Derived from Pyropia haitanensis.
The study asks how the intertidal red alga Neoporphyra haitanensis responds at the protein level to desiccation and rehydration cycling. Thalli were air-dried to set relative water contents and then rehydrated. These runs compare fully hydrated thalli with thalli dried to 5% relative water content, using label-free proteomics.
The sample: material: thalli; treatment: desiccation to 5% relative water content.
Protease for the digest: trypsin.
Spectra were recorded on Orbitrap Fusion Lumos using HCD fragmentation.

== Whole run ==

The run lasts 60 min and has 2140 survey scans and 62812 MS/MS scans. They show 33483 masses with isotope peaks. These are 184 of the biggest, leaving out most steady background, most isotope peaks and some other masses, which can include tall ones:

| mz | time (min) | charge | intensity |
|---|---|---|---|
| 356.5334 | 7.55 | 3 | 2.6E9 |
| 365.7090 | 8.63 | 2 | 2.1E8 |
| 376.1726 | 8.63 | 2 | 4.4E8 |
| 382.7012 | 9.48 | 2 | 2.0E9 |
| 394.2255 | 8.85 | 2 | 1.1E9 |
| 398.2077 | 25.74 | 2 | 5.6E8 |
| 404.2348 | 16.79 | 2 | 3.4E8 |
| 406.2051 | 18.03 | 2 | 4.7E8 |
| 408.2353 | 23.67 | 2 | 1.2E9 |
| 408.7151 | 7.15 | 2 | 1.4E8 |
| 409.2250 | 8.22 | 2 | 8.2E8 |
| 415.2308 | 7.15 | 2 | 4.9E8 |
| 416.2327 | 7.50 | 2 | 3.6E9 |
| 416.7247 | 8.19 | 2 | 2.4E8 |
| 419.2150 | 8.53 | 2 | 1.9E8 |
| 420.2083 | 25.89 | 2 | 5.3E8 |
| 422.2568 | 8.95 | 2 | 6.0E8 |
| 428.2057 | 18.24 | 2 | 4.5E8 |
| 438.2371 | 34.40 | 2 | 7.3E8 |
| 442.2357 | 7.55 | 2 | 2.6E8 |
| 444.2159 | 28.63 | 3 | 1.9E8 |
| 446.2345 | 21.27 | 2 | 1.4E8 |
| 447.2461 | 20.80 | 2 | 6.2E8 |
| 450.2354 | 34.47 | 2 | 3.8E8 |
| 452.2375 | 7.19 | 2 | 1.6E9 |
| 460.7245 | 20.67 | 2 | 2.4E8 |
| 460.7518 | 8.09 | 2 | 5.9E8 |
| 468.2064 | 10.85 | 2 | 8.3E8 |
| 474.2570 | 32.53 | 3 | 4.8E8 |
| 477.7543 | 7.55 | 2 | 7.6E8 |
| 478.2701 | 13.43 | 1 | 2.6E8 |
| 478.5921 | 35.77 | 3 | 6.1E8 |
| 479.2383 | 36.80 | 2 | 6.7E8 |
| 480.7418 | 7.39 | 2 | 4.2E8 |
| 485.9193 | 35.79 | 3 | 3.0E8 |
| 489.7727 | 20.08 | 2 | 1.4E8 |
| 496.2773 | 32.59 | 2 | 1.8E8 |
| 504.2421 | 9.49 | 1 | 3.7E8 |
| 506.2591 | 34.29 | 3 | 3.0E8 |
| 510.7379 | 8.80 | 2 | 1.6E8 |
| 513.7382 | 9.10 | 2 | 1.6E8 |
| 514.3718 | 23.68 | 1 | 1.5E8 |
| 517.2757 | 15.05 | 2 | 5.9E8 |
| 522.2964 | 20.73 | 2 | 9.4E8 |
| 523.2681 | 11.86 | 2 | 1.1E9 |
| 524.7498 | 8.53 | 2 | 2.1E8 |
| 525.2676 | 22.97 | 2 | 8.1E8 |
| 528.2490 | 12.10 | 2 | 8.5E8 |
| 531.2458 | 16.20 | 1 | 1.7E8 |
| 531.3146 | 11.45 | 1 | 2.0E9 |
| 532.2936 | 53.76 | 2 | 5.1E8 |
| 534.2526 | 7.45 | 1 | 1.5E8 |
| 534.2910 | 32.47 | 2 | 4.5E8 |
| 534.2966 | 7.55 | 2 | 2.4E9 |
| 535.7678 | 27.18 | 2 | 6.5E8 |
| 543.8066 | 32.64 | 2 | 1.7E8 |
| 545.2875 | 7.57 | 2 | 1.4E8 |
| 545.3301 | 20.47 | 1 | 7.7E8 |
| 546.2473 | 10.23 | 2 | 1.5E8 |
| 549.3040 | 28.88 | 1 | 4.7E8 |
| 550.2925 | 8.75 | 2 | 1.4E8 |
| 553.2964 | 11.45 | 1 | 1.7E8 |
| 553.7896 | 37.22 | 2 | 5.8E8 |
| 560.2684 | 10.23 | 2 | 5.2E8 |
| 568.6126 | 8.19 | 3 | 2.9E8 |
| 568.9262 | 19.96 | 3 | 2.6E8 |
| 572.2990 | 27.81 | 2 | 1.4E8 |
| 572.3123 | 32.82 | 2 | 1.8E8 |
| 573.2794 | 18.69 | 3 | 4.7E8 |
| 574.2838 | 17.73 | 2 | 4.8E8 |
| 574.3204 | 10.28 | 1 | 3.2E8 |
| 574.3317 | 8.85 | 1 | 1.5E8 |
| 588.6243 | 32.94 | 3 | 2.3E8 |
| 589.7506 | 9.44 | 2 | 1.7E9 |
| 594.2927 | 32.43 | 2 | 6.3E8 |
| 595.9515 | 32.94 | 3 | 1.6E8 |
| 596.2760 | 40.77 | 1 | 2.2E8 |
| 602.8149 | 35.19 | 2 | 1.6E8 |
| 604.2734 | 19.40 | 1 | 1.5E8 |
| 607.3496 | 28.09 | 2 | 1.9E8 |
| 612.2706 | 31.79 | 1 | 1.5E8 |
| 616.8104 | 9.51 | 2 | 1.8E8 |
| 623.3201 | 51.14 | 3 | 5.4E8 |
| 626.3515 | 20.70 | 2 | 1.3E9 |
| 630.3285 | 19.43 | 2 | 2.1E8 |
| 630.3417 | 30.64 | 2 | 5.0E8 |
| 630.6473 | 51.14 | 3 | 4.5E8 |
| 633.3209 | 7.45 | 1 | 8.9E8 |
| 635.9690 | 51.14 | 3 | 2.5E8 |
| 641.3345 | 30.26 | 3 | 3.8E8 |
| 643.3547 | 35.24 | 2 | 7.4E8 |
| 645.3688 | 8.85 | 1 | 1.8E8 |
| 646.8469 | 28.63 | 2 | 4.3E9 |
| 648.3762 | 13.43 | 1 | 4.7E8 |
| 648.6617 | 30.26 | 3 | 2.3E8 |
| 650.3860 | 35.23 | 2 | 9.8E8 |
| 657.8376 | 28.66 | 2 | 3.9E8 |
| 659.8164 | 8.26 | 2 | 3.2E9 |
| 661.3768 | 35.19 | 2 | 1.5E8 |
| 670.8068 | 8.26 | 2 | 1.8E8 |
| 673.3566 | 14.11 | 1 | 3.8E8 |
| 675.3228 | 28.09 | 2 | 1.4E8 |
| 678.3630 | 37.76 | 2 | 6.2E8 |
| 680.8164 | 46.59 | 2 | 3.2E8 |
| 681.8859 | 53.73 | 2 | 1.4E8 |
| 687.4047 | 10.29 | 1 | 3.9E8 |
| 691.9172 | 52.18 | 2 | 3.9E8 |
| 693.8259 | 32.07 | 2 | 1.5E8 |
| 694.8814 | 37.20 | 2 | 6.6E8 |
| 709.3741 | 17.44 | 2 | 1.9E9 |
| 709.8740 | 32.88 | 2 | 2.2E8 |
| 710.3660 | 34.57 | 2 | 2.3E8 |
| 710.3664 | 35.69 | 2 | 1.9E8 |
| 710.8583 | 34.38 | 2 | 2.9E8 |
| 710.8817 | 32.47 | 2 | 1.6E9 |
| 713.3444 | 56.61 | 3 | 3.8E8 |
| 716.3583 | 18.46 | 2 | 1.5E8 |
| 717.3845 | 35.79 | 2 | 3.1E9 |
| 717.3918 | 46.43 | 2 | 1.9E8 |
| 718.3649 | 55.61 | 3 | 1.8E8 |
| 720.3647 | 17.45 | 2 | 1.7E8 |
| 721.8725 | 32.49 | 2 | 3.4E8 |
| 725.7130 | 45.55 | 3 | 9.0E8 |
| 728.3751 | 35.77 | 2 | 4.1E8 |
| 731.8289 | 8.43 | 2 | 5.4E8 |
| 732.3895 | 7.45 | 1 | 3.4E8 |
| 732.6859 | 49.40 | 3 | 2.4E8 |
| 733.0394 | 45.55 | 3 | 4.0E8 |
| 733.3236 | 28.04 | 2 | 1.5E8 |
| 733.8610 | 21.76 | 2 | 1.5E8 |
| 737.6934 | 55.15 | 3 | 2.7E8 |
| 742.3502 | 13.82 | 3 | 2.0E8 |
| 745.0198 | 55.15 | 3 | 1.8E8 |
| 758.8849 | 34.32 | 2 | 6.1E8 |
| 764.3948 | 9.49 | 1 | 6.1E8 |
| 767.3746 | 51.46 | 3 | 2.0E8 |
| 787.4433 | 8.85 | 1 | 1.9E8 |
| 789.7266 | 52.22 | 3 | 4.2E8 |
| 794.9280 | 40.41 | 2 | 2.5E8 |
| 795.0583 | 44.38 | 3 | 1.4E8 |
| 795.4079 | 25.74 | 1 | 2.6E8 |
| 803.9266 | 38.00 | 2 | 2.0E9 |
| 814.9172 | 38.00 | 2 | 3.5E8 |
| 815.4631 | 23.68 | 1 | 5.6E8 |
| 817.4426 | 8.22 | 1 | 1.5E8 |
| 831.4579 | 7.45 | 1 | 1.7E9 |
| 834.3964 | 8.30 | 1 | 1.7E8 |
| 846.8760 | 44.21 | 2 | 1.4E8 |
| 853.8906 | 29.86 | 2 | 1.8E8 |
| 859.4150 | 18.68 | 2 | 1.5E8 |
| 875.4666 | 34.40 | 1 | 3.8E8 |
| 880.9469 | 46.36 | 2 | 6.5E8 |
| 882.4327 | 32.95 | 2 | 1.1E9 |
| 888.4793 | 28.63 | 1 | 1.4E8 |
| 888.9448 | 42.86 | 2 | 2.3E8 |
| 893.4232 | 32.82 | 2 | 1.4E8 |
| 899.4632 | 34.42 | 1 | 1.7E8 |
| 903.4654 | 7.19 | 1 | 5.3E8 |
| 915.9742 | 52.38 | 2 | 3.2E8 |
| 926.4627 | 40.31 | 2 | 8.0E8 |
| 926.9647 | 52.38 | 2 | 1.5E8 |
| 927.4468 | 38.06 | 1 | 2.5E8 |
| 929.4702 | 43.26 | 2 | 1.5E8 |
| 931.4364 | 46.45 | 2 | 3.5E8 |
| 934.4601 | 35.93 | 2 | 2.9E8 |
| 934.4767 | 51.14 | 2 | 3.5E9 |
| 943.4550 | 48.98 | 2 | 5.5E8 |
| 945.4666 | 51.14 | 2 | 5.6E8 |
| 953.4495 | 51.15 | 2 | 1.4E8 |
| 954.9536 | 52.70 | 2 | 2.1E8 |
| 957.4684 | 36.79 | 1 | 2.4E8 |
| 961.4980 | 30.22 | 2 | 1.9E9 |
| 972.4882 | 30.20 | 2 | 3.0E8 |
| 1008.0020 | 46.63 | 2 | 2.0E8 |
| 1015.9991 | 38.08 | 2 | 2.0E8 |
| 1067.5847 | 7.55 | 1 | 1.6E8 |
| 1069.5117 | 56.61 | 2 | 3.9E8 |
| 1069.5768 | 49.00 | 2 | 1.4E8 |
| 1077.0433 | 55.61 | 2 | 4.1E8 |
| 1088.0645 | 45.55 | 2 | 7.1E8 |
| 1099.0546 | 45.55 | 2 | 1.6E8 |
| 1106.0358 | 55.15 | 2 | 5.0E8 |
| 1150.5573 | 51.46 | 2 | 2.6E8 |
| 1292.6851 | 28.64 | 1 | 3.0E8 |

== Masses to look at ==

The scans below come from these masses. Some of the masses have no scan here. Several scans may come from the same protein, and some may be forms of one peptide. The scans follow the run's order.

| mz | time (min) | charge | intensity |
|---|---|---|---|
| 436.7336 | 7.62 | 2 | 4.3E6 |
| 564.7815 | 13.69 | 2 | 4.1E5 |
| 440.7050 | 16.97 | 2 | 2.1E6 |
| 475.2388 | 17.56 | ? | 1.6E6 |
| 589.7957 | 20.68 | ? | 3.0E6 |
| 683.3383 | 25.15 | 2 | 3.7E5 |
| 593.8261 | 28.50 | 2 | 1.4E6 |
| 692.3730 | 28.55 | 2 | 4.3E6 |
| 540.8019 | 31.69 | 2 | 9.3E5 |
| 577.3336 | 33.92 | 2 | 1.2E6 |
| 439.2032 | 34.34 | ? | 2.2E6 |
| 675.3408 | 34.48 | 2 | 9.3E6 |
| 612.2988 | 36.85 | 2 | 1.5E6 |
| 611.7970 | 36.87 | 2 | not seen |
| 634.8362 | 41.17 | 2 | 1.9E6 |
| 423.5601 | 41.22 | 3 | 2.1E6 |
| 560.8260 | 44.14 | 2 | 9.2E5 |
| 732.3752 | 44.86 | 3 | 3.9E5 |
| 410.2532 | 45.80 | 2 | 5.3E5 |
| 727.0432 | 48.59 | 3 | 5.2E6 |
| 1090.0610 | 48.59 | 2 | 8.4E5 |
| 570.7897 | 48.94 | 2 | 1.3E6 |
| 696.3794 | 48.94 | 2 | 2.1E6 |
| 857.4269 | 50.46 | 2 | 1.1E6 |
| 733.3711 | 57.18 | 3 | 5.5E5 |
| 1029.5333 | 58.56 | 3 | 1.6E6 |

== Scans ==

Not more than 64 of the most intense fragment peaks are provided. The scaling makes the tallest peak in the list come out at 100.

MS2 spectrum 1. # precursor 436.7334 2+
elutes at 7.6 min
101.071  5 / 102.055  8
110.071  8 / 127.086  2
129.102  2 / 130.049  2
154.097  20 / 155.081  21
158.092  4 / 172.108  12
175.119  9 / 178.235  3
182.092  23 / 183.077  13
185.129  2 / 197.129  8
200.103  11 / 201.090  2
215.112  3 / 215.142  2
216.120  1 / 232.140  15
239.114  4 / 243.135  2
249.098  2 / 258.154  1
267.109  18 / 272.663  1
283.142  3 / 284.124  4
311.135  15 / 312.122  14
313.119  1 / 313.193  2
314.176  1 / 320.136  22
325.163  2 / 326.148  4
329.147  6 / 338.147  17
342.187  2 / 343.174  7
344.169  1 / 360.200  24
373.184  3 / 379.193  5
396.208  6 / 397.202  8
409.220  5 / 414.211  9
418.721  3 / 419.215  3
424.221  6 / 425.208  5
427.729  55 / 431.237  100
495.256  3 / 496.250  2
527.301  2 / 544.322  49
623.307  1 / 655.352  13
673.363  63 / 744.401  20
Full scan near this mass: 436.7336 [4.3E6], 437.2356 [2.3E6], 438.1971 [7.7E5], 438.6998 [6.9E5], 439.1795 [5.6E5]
Fragment annotation:
m/z 175.119: y(1)
m/z 232.140: y(2)
m/z 360.200: y(3)
m/z 431.237: y(4)
m/z 216.120: y(4)²⁺
m/z 544.322: y(5)
m/z 272.663: y(5)²⁺
m/z 673.363: y(6)
m/z 744.401: y(7)
m/z 200.103: b(2)
m/z 329.147: b(3)
m/z 158.092: y(1)-NH3
m/z 215.112: y(2)-NH3
m/z 342.187: y(3)-H2O
m/z 343.174: y(3)-NH3
m/z 414.211: y(4)-NH3
m/z 655.352: y(6)-H2O
m/z 182.092: b(2)-H2O
m/z 183.077: b(2)-NH3
m/z 311.135: b(3)-H2O
m/z 312.122: b(3)-NH3
m/z 424.221: b(4)-H2O
m/z 425.208: b(4)-NH3
m/z 495.256: b(5)-H2O
m/z 101.071: a(1)
m/z 172.108: a(2)
m/z 427.729: precursor-H2O²⁺
m/z 185.129: int. IA
m/z 243.135: int. EI
m/z 102.055: Imm-E
Top candidate: QAEIAQGR [0.99]

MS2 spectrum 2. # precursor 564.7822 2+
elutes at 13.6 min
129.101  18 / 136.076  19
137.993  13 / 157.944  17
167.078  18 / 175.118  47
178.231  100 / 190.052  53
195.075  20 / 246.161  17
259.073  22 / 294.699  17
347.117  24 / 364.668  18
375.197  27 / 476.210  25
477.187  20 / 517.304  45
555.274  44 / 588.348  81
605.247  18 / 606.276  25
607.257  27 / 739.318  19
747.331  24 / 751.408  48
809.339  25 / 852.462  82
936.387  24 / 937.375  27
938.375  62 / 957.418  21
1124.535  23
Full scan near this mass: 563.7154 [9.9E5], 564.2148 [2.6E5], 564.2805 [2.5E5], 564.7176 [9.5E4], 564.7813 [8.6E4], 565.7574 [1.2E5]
Fragment annotation:
m/z 175.118: y(1)
m/z 517.304: y(4)
m/z 588.348: y(5)
m/z 751.408: y(6)
m/z 852.462: y(7)
m/z 259.073: b(2)-NH3
m/z 476.210: b(4)-CH4SO
m/z 555.274: precursor-H2O²⁺
m/z 136.076: Imm-Y
Top candidate: QM[+15.9949]TYATQLR with an M+1 precursor [0.99]

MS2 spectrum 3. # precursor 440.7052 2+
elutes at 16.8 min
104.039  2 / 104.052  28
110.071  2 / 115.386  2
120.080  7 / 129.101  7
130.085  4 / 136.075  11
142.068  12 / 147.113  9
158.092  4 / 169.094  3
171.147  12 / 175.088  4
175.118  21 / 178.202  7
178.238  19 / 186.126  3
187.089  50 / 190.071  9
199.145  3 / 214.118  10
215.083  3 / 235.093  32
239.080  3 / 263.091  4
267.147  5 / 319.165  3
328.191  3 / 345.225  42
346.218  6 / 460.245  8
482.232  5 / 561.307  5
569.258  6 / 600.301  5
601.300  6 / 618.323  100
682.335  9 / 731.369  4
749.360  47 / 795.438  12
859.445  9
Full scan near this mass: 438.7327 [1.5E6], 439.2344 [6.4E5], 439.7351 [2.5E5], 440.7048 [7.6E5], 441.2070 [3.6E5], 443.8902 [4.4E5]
Fragment annotation:
m/z 175.118: y(1)
m/z 345.225: y(3)
m/z 460.245: y(4)
m/z 561.307: y(5)
m/z 618.323: y(6)
m/z 749.360: y(7)
m/z 263.091: b(2)
m/z 158.092: y(1)-NH3
m/z 600.301: y(6)-H2O
m/z 601.300: y(6)-NH3
m/z 235.093: a(2)
m/z 104.052: Imm-M
Top candidate: MMGTDGLR [0.99]

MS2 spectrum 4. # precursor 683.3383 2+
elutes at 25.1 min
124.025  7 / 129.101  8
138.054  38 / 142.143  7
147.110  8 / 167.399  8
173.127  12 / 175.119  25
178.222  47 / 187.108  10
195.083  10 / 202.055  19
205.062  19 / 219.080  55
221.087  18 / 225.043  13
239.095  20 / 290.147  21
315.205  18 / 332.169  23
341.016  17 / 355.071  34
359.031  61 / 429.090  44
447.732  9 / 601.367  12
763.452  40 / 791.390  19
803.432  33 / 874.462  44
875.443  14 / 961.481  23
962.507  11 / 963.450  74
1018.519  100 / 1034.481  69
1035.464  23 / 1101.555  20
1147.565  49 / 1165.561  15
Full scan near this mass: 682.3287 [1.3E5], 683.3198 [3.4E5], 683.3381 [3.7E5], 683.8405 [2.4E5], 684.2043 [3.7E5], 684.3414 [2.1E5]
Fragment annotation:
m/z 175.119: y(1)
m/z 601.367: y(5)
m/z 803.432: y(7)
m/z 874.462: y(8)
m/z 961.481: y(9)
m/z 1018.519: y(10)
m/z 1165.561: y(11)
m/z 1101.555: y(11)-CH4SO
m/z 173.127: a(2)
Top candidate: VTM[+15.9949]GSASDLEALR [0.99]

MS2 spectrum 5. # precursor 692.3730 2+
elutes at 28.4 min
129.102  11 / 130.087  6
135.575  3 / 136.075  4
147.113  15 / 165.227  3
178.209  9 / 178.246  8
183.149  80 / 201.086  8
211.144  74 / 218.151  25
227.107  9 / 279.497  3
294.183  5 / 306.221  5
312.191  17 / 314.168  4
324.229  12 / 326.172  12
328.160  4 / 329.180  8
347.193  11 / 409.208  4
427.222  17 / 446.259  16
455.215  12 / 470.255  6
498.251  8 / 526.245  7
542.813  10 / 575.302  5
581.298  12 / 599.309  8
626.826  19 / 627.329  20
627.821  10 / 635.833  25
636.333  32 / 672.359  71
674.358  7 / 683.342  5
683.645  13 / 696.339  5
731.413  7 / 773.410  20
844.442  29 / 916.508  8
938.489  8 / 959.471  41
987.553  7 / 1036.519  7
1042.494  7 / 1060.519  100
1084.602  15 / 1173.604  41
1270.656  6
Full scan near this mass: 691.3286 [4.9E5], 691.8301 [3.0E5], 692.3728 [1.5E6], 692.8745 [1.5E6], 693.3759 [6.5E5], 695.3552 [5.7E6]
Fragment annotation:
m/z 147.113: y(1)
m/z 218.151: y(2)
m/z 347.193: y(3)
m/z 446.259: y(4)
m/z 575.302: y(5)
m/z 672.359: y(6)
m/z 773.410: y(7)
m/z 844.442: y(8)
m/z 959.471: y(9)
m/z 1060.519: y(10)
m/z 1173.604: y(11)
m/z 1270.656: y(12)
m/z 635.833: y(12)²⁺
m/z 211.144: b(2)
m/z 324.229: b(3)
m/z 938.489: b(9)
m/z 129.102: y(1)-H2O
m/z 130.087: y(1)-NH3
m/z 329.180: y(3)-H2O
m/z 626.826: y(12)-H2O²⁺
m/z 306.221: b(3)-H2O
m/z 183.149: a(2)
m/z 201.086: int. EA
m/z 294.183: int. PLT-H2O
m/z 312.191: int. PLT
m/z 326.172: int. PEV
m/z 427.222: int. PLTD
m/z 455.215: int. PEVE
m/z 599.309: int. PLTDAT
m/z 627.329: y(12)-H2O²⁺ isotope
m/z 636.333: y(12)²⁺ isotope
Top candidate: LPLTDATPEVEAK [0.99]

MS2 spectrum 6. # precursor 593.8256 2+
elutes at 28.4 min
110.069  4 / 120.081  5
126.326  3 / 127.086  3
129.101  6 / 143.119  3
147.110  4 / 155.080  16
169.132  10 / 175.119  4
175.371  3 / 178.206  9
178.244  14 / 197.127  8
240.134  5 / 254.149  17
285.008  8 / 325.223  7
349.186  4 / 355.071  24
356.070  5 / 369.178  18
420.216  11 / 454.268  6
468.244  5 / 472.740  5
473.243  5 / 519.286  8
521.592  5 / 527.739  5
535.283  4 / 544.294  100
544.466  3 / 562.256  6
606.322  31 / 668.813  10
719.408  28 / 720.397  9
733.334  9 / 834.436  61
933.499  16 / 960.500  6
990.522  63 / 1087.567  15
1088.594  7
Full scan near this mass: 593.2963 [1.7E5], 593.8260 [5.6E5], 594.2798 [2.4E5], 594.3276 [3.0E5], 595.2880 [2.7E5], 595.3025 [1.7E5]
Fragment annotation:
m/z 175.119: y(1)
m/z 349.186: y(3)
m/z 420.216: y(4)
m/z 519.286: y(5)
m/z 606.322: y(6)
m/z 719.408: y(7)
m/z 834.436: y(8)
m/z 933.499: y(9)
m/z 990.522: y(10)
m/z 1087.567: y(11)
m/z 544.294: y(11)²⁺
m/z 197.127: b(2)
m/z 254.149: b(3)
m/z 468.244: b(5)
m/z 535.283: y(11)-H2O²⁺
m/z 169.132: a(2)
m/z 127.086: int. PG-CO
m/z 155.080: int. PG
m/z 369.178: int. PGVD
Top candidate: VPGVDLSVASSR [0.99]

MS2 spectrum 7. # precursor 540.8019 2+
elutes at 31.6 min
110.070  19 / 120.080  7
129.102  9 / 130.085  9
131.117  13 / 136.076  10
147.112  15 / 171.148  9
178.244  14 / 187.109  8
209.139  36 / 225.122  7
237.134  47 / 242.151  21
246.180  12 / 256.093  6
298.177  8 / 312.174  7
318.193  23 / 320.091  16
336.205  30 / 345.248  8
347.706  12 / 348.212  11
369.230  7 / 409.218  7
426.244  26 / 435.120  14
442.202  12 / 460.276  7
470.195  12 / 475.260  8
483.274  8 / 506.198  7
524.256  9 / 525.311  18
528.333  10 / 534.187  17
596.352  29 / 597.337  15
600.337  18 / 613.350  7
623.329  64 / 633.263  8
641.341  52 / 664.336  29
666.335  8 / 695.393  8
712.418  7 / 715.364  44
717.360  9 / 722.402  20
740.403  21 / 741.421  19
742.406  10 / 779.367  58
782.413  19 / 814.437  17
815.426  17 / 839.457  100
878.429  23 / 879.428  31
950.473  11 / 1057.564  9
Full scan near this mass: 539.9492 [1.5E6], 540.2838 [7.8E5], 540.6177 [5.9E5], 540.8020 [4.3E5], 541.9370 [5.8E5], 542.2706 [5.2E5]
Fragment annotation:
m/z 369.230: y(3)
m/z 426.244: y(4)
m/z 525.311: y(5)
m/z 596.352: y(6)
m/z 839.457: y(8)
m/z 242.151: b(2)
m/z 409.218: y(4)-NH3
m/z 950.473: y(9)-NH3
m/z 225.122: b(2)-NH3
Top candidate: LQGWAVGPPR [0.90]

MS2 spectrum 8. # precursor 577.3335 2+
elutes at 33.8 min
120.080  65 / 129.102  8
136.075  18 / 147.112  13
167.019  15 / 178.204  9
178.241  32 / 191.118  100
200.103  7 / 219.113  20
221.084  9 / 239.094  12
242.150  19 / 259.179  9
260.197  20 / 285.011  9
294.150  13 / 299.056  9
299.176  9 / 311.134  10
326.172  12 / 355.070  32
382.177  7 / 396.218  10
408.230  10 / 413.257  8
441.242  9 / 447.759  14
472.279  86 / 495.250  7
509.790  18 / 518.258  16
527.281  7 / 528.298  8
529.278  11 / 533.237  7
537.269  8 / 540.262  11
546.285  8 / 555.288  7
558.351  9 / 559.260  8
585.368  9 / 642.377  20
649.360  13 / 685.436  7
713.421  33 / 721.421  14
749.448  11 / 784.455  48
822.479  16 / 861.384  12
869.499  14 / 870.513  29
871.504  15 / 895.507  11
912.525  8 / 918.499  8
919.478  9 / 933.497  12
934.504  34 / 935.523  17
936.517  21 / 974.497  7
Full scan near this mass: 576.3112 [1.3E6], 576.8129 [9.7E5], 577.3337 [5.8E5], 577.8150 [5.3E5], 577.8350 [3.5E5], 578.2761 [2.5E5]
Fragment annotation:
m/z 147.112: y(1)
m/z 260.197: y(2)
m/z 472.279: y(4)
m/z 585.368: y(5)
m/z 642.377: y(6)
m/z 713.421: y(7)
m/z 784.455: y(8)
m/z 912.525: y(9)
m/z 242.150: b(3)
m/z 441.242: b(5)
m/z 129.102: y(1)-H2O
m/z 447.759: y(9)-H2O²⁺
m/z 495.250: b(6)-NH3
m/z 200.103: int. AAG
m/z 326.172: int. IPD
Top candidate: AGLQAAGIPDIK [0.99]

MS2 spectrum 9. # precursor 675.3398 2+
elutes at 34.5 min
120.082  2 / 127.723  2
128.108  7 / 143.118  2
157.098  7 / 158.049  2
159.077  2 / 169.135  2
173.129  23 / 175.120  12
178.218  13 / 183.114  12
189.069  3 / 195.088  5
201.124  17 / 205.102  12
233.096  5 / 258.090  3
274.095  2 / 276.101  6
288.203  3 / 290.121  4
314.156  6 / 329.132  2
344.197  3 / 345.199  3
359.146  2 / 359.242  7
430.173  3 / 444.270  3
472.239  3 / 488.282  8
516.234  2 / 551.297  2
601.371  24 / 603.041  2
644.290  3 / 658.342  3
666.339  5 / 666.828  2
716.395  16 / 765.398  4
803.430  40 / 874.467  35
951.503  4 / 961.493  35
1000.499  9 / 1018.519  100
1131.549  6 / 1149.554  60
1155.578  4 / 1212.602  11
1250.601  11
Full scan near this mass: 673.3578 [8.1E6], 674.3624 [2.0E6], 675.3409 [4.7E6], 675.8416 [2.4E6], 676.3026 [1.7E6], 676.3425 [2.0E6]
Compared with scan 4, the neutral mass is about 16.00 Da lighter. The peaks in common include that scan's y(1), y(5), y(7), y(8), y(9) and y(10). Shifted by that mass: that scan's y(11) to 1149.554.
Fragment annotation:
m/z 175.120: y(1)
m/z 288.203: y(2)
m/z 359.242: y(3)
m/z 488.282: y(4)
m/z 601.371: y(5)
m/z 716.395: y(6)
m/z 803.430: y(7)
m/z 874.467: y(8)
m/z 961.493: y(9)
m/z 1018.519: y(10)
m/z 1149.554: y(11)
m/z 1250.601: y(12)
m/z 201.124: b(2)
m/z 472.239: y(9)-H2O²⁺
m/z 1000.499: y(10)-H2O
m/z 1131.549: y(11)-H2O
m/z 183.114: b(2)-H2O
m/z 314.156: b(3)-H2O
m/z 173.129: a(2)
m/z 666.339: precursor-H2O²⁺
m/z 666.828: precursor-NH3²⁺
m/z 159.077: int. SA
m/z 189.069: int. MG
m/z 205.102: int. TM-CO
m/z 233.096: int. TM
m/z 258.090: int. MGS-H2O
m/z 276.101: int. MGS
Top candidate: VTMGSASDLEALR [0.99]

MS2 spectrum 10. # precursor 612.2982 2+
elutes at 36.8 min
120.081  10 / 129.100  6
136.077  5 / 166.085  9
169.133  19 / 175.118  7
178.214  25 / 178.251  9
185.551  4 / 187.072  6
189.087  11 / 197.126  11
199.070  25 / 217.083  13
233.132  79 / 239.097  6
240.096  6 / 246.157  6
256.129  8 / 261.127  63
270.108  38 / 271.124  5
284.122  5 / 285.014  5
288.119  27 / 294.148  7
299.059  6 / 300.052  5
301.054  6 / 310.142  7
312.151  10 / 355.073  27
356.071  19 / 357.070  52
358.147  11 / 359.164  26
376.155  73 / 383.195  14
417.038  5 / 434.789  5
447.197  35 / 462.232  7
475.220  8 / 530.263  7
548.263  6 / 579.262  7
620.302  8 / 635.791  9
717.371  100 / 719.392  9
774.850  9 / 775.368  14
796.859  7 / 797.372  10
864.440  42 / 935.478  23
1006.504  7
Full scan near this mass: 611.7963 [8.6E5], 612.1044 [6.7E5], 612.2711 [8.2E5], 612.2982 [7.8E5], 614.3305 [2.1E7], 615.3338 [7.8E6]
Fragment annotation:
m/z 175.118: y(1)
m/z 717.371: y(6)
m/z 864.440: y(7)
m/z 935.478: y(8)
m/z 217.083: b(2)
m/z 288.119: b(3)
m/z 199.070: b(2)-H2O
m/z 270.108: b(3)-H2O
m/z 189.087: a(2)
m/z 256.129: int. PAS
m/z 120.081: Imm-F
Top candidate: DTAAFPASWTR with an M+1 precursor [0.99]

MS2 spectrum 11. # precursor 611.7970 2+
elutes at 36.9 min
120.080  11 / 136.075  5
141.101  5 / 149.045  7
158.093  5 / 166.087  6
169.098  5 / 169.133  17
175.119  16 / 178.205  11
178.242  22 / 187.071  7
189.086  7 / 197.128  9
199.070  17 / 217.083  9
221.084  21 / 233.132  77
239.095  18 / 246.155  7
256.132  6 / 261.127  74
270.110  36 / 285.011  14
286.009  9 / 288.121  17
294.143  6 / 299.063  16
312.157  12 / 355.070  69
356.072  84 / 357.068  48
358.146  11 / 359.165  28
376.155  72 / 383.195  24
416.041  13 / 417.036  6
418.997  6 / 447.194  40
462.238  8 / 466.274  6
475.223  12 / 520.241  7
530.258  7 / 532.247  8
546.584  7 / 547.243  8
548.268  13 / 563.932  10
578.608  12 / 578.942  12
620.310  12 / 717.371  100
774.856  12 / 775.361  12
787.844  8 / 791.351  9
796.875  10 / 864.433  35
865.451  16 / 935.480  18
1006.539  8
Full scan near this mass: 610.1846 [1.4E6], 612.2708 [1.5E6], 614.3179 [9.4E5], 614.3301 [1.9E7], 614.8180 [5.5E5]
Fragment annotation:
m/z 175.119: y(1)
m/z 462.238: y(3)
m/z 620.310: y(5)
m/z 717.371: y(6)
m/z 864.433: y(7)
m/z 935.480: y(8)
m/z 217.083: b(2)
m/z 288.121: b(3)
m/z 158.093: y(1)-NH3
m/z 532.247: y(4)-NH3
m/z 199.070: b(2)-H2O
m/z 270.110: b(3)-H2O
m/z 189.086: a(2)
m/z 120.080: Imm-F
Top candidate: DTAAFPASWTR [0.98]

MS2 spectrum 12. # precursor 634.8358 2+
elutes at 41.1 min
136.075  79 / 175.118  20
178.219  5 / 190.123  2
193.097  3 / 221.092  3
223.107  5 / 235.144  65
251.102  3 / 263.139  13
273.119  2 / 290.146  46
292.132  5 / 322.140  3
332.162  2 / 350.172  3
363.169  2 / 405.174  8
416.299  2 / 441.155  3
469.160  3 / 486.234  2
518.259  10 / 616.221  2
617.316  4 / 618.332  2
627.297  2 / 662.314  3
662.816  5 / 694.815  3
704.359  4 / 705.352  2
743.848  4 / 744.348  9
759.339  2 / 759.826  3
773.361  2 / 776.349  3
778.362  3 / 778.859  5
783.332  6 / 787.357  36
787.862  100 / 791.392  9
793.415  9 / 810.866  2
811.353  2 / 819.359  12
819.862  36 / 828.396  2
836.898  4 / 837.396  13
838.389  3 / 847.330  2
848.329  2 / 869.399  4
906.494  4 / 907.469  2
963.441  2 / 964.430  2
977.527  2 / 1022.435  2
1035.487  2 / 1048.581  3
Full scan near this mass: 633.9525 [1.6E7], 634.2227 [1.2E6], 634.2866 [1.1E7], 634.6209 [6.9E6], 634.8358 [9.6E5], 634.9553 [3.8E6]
Fragment annotation: none made
Top candidate: no confident match

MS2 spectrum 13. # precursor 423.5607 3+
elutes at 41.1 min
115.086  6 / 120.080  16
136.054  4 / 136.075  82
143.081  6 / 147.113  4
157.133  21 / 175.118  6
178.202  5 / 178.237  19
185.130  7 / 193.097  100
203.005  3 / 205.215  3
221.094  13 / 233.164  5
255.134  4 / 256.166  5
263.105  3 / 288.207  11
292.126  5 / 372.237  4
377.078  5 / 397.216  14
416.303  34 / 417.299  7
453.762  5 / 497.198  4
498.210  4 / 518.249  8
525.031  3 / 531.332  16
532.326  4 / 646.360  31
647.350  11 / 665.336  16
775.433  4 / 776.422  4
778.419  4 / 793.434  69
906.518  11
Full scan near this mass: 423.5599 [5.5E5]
Fragment annotation:
m/z 147.113: y(1)
m/z 416.303: y(3)
m/z 531.332: y(4)
m/z 646.360: y(5)
m/z 793.434: y(6)
m/z 397.216: y(6)²⁺
m/z 906.518: y(7)
m/z 453.762: y(7)²⁺
m/z 221.094: b(2)
m/z 292.126: b(3)
m/z 775.433: y(6)-H2O
m/z 193.097: a(2)
m/z 185.130: int. AI
m/z 256.166: int. AAI
m/z 263.105: int. FD
m/z 120.080: Imm-F
m/z 136.075: Imm-Y
Top candidate: GYAAIFDDLRK [0.99]

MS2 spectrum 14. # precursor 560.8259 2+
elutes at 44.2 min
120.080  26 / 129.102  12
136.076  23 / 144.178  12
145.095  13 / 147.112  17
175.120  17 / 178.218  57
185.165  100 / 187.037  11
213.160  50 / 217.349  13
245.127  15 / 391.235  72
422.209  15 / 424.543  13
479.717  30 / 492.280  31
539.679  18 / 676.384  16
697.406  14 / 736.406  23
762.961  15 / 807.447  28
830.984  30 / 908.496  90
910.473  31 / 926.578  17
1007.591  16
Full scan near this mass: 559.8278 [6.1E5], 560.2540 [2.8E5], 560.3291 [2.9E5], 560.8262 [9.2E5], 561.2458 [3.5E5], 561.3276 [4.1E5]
Fragment annotation:
m/z 147.112: y(1)
m/z 391.235: y(3)
m/z 492.280: y(4)
m/z 736.406: y(6)
m/z 807.447: y(7)
m/z 908.496: y(8)
m/z 213.160: b(2)
m/z 129.102: y(1)-H2O
m/z 185.165: a(2)
m/z 245.127: int. PF
m/z 120.080: Imm-F
Top candidate: IVTAMITPFK [0.98]

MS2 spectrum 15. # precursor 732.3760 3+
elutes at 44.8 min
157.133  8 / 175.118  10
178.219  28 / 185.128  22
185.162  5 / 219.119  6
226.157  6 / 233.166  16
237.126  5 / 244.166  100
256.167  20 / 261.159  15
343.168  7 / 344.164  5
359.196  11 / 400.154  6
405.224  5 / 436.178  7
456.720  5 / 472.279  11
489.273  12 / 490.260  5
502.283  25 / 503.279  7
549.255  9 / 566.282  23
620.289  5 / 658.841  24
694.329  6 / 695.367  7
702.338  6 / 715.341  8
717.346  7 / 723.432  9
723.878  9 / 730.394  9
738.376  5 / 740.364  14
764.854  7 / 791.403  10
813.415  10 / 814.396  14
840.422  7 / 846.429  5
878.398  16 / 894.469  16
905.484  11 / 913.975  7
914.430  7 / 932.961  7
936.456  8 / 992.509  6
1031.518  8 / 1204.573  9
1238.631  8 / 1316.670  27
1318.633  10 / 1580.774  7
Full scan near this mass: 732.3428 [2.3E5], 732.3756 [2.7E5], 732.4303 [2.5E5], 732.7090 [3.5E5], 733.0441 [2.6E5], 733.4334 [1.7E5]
Fragment annotation:
m/z 738.376: y(6)
m/z 894.469: y(8)
m/z 1031.518: y(9)
m/z 1316.670: y(12)
m/z 658.841: y(12)²⁺
m/z 740.364: y(13)²⁺
m/z 1580.774: y(14)
m/z 840.422: y(15)²⁺
m/z 185.128: b(2)
m/z 256.167: b(3)
m/z 157.133: a(2)
Top candidate: LAALM[+15.9949]VTYPSTHGVFEDSIK [0.90]

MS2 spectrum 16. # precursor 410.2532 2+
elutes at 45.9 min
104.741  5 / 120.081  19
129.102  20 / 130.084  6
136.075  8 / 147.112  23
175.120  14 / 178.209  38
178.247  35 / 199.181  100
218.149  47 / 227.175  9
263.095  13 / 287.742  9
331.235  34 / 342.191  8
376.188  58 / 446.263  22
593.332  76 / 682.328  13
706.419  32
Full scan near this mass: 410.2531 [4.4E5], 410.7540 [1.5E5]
Fragment annotation:
m/z 147.112: y(1)
m/z 218.149: y(2)
m/z 331.235: y(3)
m/z 446.263: y(4)
m/z 593.332: y(5)
m/z 706.419: y(6)
m/z 227.175: b(2)
m/z 129.102: y(1)-H2O
m/z 130.084: y(1)-NH3
m/z 199.181: a(2)
m/z 376.188: int. LFD
m/z 120.081: Imm-F
Top candidate: LLFDLAK [0.99]

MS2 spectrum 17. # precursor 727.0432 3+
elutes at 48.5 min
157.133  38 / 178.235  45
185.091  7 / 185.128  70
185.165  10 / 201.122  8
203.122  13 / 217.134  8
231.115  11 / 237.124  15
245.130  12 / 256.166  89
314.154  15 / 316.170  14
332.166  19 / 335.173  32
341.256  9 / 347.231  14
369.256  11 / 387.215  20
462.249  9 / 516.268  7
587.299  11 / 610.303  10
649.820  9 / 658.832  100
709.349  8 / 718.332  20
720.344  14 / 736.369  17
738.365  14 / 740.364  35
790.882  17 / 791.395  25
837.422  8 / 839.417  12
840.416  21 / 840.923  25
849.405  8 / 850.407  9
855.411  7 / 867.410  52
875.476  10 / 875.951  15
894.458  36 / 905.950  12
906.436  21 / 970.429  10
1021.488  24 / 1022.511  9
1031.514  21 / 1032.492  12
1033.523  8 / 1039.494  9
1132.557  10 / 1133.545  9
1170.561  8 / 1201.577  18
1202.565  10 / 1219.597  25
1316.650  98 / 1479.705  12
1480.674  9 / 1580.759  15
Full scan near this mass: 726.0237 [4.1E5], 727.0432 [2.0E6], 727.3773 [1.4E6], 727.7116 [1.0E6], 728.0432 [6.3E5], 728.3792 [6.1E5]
Compared with scan 15, the neutral mass is about 16.00 Da lighter. Recurring here: that scan's y(6), y(8), y(9), y(12), y(12)²⁺, y(13)²⁺, y(14) and y(15)²⁺.
Fragment annotation:
m/z 347.231: y(3)
m/z 462.249: y(4)
m/z 738.365: y(6)
m/z 837.422: y(7)
m/z 894.458: y(8)
m/z 1031.514: y(9)
m/z 516.268: y(9)²⁺
m/z 1132.557: y(10)
m/z 1219.597: y(11)
m/z 610.303: y(11)²⁺
m/z 1316.650: y(12)
m/z 658.832: y(12)²⁺
m/z 1479.705: y(13)
m/z 740.364: y(13)²⁺
m/z 1580.759: y(14)
m/z 790.882: y(14)²⁺
m/z 840.416: y(15)²⁺
m/z 905.950: y(16)²⁺
m/z 1033.523: y(19)²⁺
m/z 185.128: b(2)
m/z 256.166: b(3)
m/z 369.256: b(4)
m/z 720.344: y(6)-H2O
m/z 1201.577: y(11)-H2O
m/z 1202.565: y(11)-NH3
m/z 649.820: y(12)-H2O²⁺
m/z 157.133: a(2)
m/z 341.256: a(4)
m/z 185.091: int. PS
m/z 201.122: int. VT
m/z 203.122: int. MV-CO
m/z 231.115: int. MV
m/z 245.130: int. LM
m/z 314.154: int. MVT-H2O
m/z 316.170: int. ALM
m/z 332.166: int. MVT
m/z 840.923: y(15)²⁺ isotope
Top candidate: LAALMVTYPSTHGVFEDSIK [0.99]

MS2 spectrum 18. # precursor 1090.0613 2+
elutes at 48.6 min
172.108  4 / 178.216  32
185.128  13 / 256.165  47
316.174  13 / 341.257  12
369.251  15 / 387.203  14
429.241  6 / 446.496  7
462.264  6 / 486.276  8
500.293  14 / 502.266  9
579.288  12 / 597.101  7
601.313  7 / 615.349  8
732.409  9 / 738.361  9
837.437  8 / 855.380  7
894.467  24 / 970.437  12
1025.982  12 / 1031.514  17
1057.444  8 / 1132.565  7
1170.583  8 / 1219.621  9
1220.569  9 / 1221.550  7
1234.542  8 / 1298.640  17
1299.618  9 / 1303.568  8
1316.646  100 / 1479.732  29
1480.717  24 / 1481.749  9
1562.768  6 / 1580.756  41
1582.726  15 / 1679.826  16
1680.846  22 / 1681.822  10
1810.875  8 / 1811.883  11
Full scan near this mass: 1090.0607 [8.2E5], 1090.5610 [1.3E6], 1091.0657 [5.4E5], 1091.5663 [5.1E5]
The same neutral mass as scan 17, at another charge and at about the same time. The peaks in common include scan 17's y(6), y(7), y(8), y(9), y(10), y(12), y(13) and y(14).
Fragment annotation:
m/z 462.264: y(4)
m/z 738.361: y(6)
m/z 837.437: y(7)
m/z 894.467: y(8)
m/z 1031.514: y(9)
m/z 1132.565: y(10)
m/z 1316.646: y(12)
m/z 1479.732: y(13)
m/z 1580.756: y(14)
m/z 1679.826: y(15)
m/z 1810.875: y(16)
m/z 185.128: b(2)
m/z 256.165: b(3)
m/z 369.251: b(4)
m/z 500.293: b(5)
m/z 1298.640: y(12)-H2O
m/z 1299.618: y(12)-NH3
m/z 1562.768: y(14)-H2O
m/z 341.257: a(4)
m/z 387.203: int. AALM
m/z 579.288: int. PSTHGV
m/z 1811.883: y(16) isotope
Top candidate: LAALMVTYPSTHGVFEDSIK [0.99]

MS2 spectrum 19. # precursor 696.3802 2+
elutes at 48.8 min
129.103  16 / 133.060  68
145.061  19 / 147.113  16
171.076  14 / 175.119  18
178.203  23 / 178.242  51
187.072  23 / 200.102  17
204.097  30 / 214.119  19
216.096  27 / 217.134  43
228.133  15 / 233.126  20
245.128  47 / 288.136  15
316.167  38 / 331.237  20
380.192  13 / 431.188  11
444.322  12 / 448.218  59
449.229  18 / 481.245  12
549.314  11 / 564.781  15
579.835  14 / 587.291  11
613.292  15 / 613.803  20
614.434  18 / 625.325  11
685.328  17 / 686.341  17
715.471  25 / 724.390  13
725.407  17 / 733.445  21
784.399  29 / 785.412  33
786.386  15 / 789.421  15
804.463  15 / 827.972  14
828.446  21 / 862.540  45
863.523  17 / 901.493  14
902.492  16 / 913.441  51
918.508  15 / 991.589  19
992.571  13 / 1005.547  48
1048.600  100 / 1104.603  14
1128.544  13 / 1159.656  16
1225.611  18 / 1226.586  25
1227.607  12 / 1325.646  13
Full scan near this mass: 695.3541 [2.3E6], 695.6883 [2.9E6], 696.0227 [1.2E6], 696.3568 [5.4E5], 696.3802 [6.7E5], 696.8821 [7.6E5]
Fragment annotation:
m/z 147.113: y(1)
m/z 331.237: y(3)
m/z 444.322: y(4)
m/z 614.434: y(6)
m/z 715.471: y(7)
m/z 862.540: y(8)
m/z 991.589: y(9)
m/z 1048.600: y(10)
m/z 145.061: b(2)
m/z 216.096: b(3)
m/z 129.103: y(1)-H2O
m/z 1159.656: y(11)-NH3
m/z 579.835: y(11)-H2O²⁺
Top candidate: SGAQGEFTGLLAIK [0.99]

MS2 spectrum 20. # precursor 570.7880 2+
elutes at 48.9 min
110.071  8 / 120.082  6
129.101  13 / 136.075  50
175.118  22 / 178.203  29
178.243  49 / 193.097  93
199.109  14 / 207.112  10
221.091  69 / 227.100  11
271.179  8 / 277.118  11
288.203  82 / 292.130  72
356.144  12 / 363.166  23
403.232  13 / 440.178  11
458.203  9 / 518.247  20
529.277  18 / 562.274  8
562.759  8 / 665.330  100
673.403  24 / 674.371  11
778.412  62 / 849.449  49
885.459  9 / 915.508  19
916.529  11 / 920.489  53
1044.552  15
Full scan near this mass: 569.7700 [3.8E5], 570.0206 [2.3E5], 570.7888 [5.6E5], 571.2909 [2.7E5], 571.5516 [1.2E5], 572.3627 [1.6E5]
Relative to scan 13, the neutral mass is about 128.10 Da lighter. The peaks in common include that scan's b(2) and b(3). Moved by the same mass: that scan's y(3) to 288.203 (y(2) here), y(4) to 403.232 (y(3) here), y(6) to 665.330 (y(5) here), y(7) to 778.412 (y(6) here).
Fragment annotation:
m/z 175.118: y(1)
m/z 288.203: y(2)
m/z 403.232: y(3)
m/z 665.330: y(5)
m/z 778.412: y(6)
m/z 849.449: y(7)
m/z 920.489: y(8)
m/z 221.091: b(2)
m/z 292.130: b(3)
m/z 363.166: b(4)
m/z 271.179: y(2)-NH3
m/z 193.097: a(2)
m/z 562.274: precursor-NH3²⁺
m/z 120.082: Imm-F
m/z 136.075: Imm-Y
Top candidate: GYAAIFDDLR [0.99]

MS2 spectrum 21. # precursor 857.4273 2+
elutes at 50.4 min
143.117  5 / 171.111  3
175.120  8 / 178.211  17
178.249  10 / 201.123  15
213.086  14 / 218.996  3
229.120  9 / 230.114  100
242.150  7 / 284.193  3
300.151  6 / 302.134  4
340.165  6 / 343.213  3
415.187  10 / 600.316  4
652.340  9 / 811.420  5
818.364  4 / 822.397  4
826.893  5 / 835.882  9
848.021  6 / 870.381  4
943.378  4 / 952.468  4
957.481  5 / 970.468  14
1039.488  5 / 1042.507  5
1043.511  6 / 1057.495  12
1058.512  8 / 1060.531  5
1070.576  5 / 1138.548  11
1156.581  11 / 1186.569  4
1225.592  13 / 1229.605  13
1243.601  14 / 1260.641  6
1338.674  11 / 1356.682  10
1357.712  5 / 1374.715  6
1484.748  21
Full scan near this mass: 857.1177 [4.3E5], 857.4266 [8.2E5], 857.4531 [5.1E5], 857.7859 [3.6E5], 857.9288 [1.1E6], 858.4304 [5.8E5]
Fragment annotation:
m/z 230.114: y(2)
m/z 1186.569: y(11)
m/z 229.120: b(2)
m/z 300.151: b(3)
m/z 415.187: b(4)
m/z 970.468: b(9)
m/z 1057.495: b(10)
m/z 1156.581: b(11)
m/z 1243.601: b(12)
m/z 1356.682: b(13)
m/z 1484.748: b(14)
m/z 213.086: y(2)-NH3
m/z 340.165: y(3)-H2O
m/z 952.468: b(9)-H2O
m/z 1039.488: b(10)-H2O
m/z 1138.548: b(11)-H2O
m/z 1225.592: b(12)-H2O
m/z 1338.674: b(13)-H2O
m/z 201.123: a(2)
m/z 242.150: int. LQ
Top candidate: DLADITGFHSVSLQPN [0.99]

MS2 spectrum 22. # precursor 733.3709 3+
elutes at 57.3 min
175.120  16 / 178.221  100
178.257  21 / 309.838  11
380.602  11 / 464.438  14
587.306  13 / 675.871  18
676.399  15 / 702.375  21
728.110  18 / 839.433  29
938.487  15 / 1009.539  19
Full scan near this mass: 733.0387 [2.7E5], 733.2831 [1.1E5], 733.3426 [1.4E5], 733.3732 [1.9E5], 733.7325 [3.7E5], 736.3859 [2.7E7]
Fragment annotation:
m/z 175.120: y(1)
m/z 702.375: y(6)
m/z 839.433: y(7)
m/z 1009.539: y(9)
m/z 675.871: y(12)²⁺
Top candidate: ESSNNAMLLDLAVHDIDLAR with an M+1 precursor [0.90]

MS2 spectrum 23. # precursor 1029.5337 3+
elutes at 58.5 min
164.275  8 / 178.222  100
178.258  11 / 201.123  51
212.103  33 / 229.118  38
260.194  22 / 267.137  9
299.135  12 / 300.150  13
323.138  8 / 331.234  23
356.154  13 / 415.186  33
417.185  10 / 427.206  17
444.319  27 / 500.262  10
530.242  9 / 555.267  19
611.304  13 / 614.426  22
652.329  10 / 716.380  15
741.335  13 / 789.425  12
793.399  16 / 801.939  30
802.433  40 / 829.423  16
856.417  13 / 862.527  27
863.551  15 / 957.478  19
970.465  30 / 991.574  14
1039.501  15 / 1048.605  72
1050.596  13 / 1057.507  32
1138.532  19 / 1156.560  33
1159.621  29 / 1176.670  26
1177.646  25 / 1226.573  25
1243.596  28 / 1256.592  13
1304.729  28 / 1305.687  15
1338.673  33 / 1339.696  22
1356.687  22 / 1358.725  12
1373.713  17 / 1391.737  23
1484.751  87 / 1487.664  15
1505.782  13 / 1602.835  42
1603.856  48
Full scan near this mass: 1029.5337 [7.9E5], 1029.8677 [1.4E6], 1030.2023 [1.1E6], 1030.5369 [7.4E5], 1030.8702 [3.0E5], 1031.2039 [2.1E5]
Compared with scan 21, the neutral mass is about 1372.74 Da heavier. The peaks in common include scan 21's b(3), b(4), b(9), b(10), b(11), b(12), b(13) and b(14). Moved by the same mass: scan 21's y(2) to 1602.835 (y(16) here).
Fragment annotation:
m/z 260.194: y(2)
m/z 331.234: y(3)
m/z 444.319: y(4)
m/z 614.426: y(6)
m/z 862.527: y(8)
m/z 991.574: y(9)
m/z 1048.605: y(10)
m/z 1176.670: y(11)
m/z 1304.729: y(13)
m/z 1391.737: y(14)
m/z 1505.782: y(15)
m/z 1602.835: y(16)
m/z 801.939: y(16)²⁺
m/z 229.118: b(2)
m/z 300.150: b(3)
m/z 415.186: b(4)
m/z 970.465: b(9)
m/z 1057.507: b(10)
m/z 1156.560: b(11)
m/z 1243.596: b(12)
m/z 1356.687: b(13)
m/z 1484.751: b(14)
m/z 1159.621: y(11)-NH3
m/z 793.399: y(16)-NH3²⁺
m/z 611.304: b(6)-H2O
m/z 1039.501: b(10)-H2O
m/z 1138.532: b(11)-H2O
m/z 1338.673: b(13)-H2O
m/z 1256.592: b(25)-H2O²⁺
m/z 201.123: a(2)
m/z 212.103: int. PN
m/z 299.135: int. PNS
m/z 356.154: int. PNSG
Top candidate: DLADITGFHSVSLQPNSGAQGEFTGLLAIK [0.99]

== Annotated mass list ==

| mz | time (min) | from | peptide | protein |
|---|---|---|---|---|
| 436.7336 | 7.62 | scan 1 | QAEIAQGR | Uncharacterized protein (A0ACC3CCR9) |
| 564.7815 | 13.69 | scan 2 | QM[+15.9949]TYATQLR with an M+1 precursor | Uncharacterized protein (A0ACC3CFS3) |
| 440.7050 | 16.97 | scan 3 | MMGTDGLR | Uncharacterized protein (A0ACC3CCR9) |
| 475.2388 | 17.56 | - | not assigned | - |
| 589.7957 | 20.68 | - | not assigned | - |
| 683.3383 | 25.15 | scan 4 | VTM[+15.9949]GSASDLEALR | Uncharacterized protein (A0ACC3CCR9) |
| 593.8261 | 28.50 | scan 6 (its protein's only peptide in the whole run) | VPGVDLSVASSR | Uncharacterized protein (A0ACC3BRS9) (rests on one peptide) |
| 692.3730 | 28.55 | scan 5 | LPLTDATPEVEAK | Uncharacterized protein (A0ACC3CK57) |
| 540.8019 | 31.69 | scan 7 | LQGWAVGPPR | Uncharacterized protein (A0ACC3CK57) |
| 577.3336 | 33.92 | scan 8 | AGLQAAGIPDIK | Uncharacterized protein (A0ACC3CFS3) |
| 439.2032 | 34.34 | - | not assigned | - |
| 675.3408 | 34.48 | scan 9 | VTMGSASDLEALR | Uncharacterized protein (A0ACC3CCR9) |
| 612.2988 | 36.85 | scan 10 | DTAAFPASWTR with an M+1 precursor | Uncharacterized protein (A0ACC3CCR9) |
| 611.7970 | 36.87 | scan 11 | DTAAFPASWTR | Uncharacterized protein (A0ACC3CCR9) |
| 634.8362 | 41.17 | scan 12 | not assigned | - |
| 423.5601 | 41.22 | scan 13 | GYAAIFDDLRK | Uncharacterized protein (A0ACC3CCR9) |
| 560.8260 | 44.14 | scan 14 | IVTAMITPFK | Uncharacterized protein (A0ACC3CK57) |
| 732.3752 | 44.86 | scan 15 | LAALM[+15.9949]VTYPSTHGVFEDSIK | Uncharacterized protein (A0ACC3CCR9) |
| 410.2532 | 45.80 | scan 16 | LLFDLAK | Uncharacterized protein (A0ACC3CEC1) |
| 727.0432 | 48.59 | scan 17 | LAALMVTYPSTHGVFEDSIK | Uncharacterized protein (A0ACC3CCR9) |
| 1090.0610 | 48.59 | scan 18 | LAALMVTYPSTHGVFEDSIK | Uncharacterized protein (A0ACC3CCR9) |
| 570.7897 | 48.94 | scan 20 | GYAAIFDDLR | Uncharacterized protein (A0ACC3CCR9) |
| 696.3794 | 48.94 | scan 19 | SGAQGEFTGLLAIK | Uncharacterized protein (A0ACC3CCR9) |
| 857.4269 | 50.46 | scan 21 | DLADITGFHSVSLQPN | Uncharacterized protein (A0ACC3CCR9) |
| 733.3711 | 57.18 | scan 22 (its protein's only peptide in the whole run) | ESSNNAMLLDLAVHDIDLAR with an M+1 precursor | Uncharacterized protein (A0ACC3BRS9) (rests on one peptide) |
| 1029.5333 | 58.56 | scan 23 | DLADITGFHSVSLQPNSGAQGEFTGLLAIK | Uncharacterized protein (A0ACC3CCR9) |

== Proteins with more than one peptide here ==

- Scans 1, 3, 4, 9, 10, 11, 13, 15, 17, 18, 19, 20, 21 and 23: 10 peptides of Uncharacterized protein (I4F81_010392, A0ACC3CCR9, Pyropia yezoensis). These scans cover residues 136-143, 419-431, 579-619, 681-700, 815-822 and 962-972 of its 1012 residues.
- Scans 2 and 8: 2 peptides of Uncharacterized protein (I4F81_011262, A0ACC3CFS3, Pyropia yezoensis). These scans cover residues 112-123 and 152-160 of its 191 residues.
- Scans 5, 7 and 14: 3 peptides of Uncharacterized protein (I4F81_012744, A0ACC3CK57, Pyropia yezoensis). These scans cover residues 69-78 and 326-348 of its 359 residues.
- Scans 6 and 22: 2 peptides of Uncharacterized protein (I4F81_002887, A0ACC3BRS9, Pyropia yezoensis). These scans cover residues 27-38 and 166-185 of its 350 residues.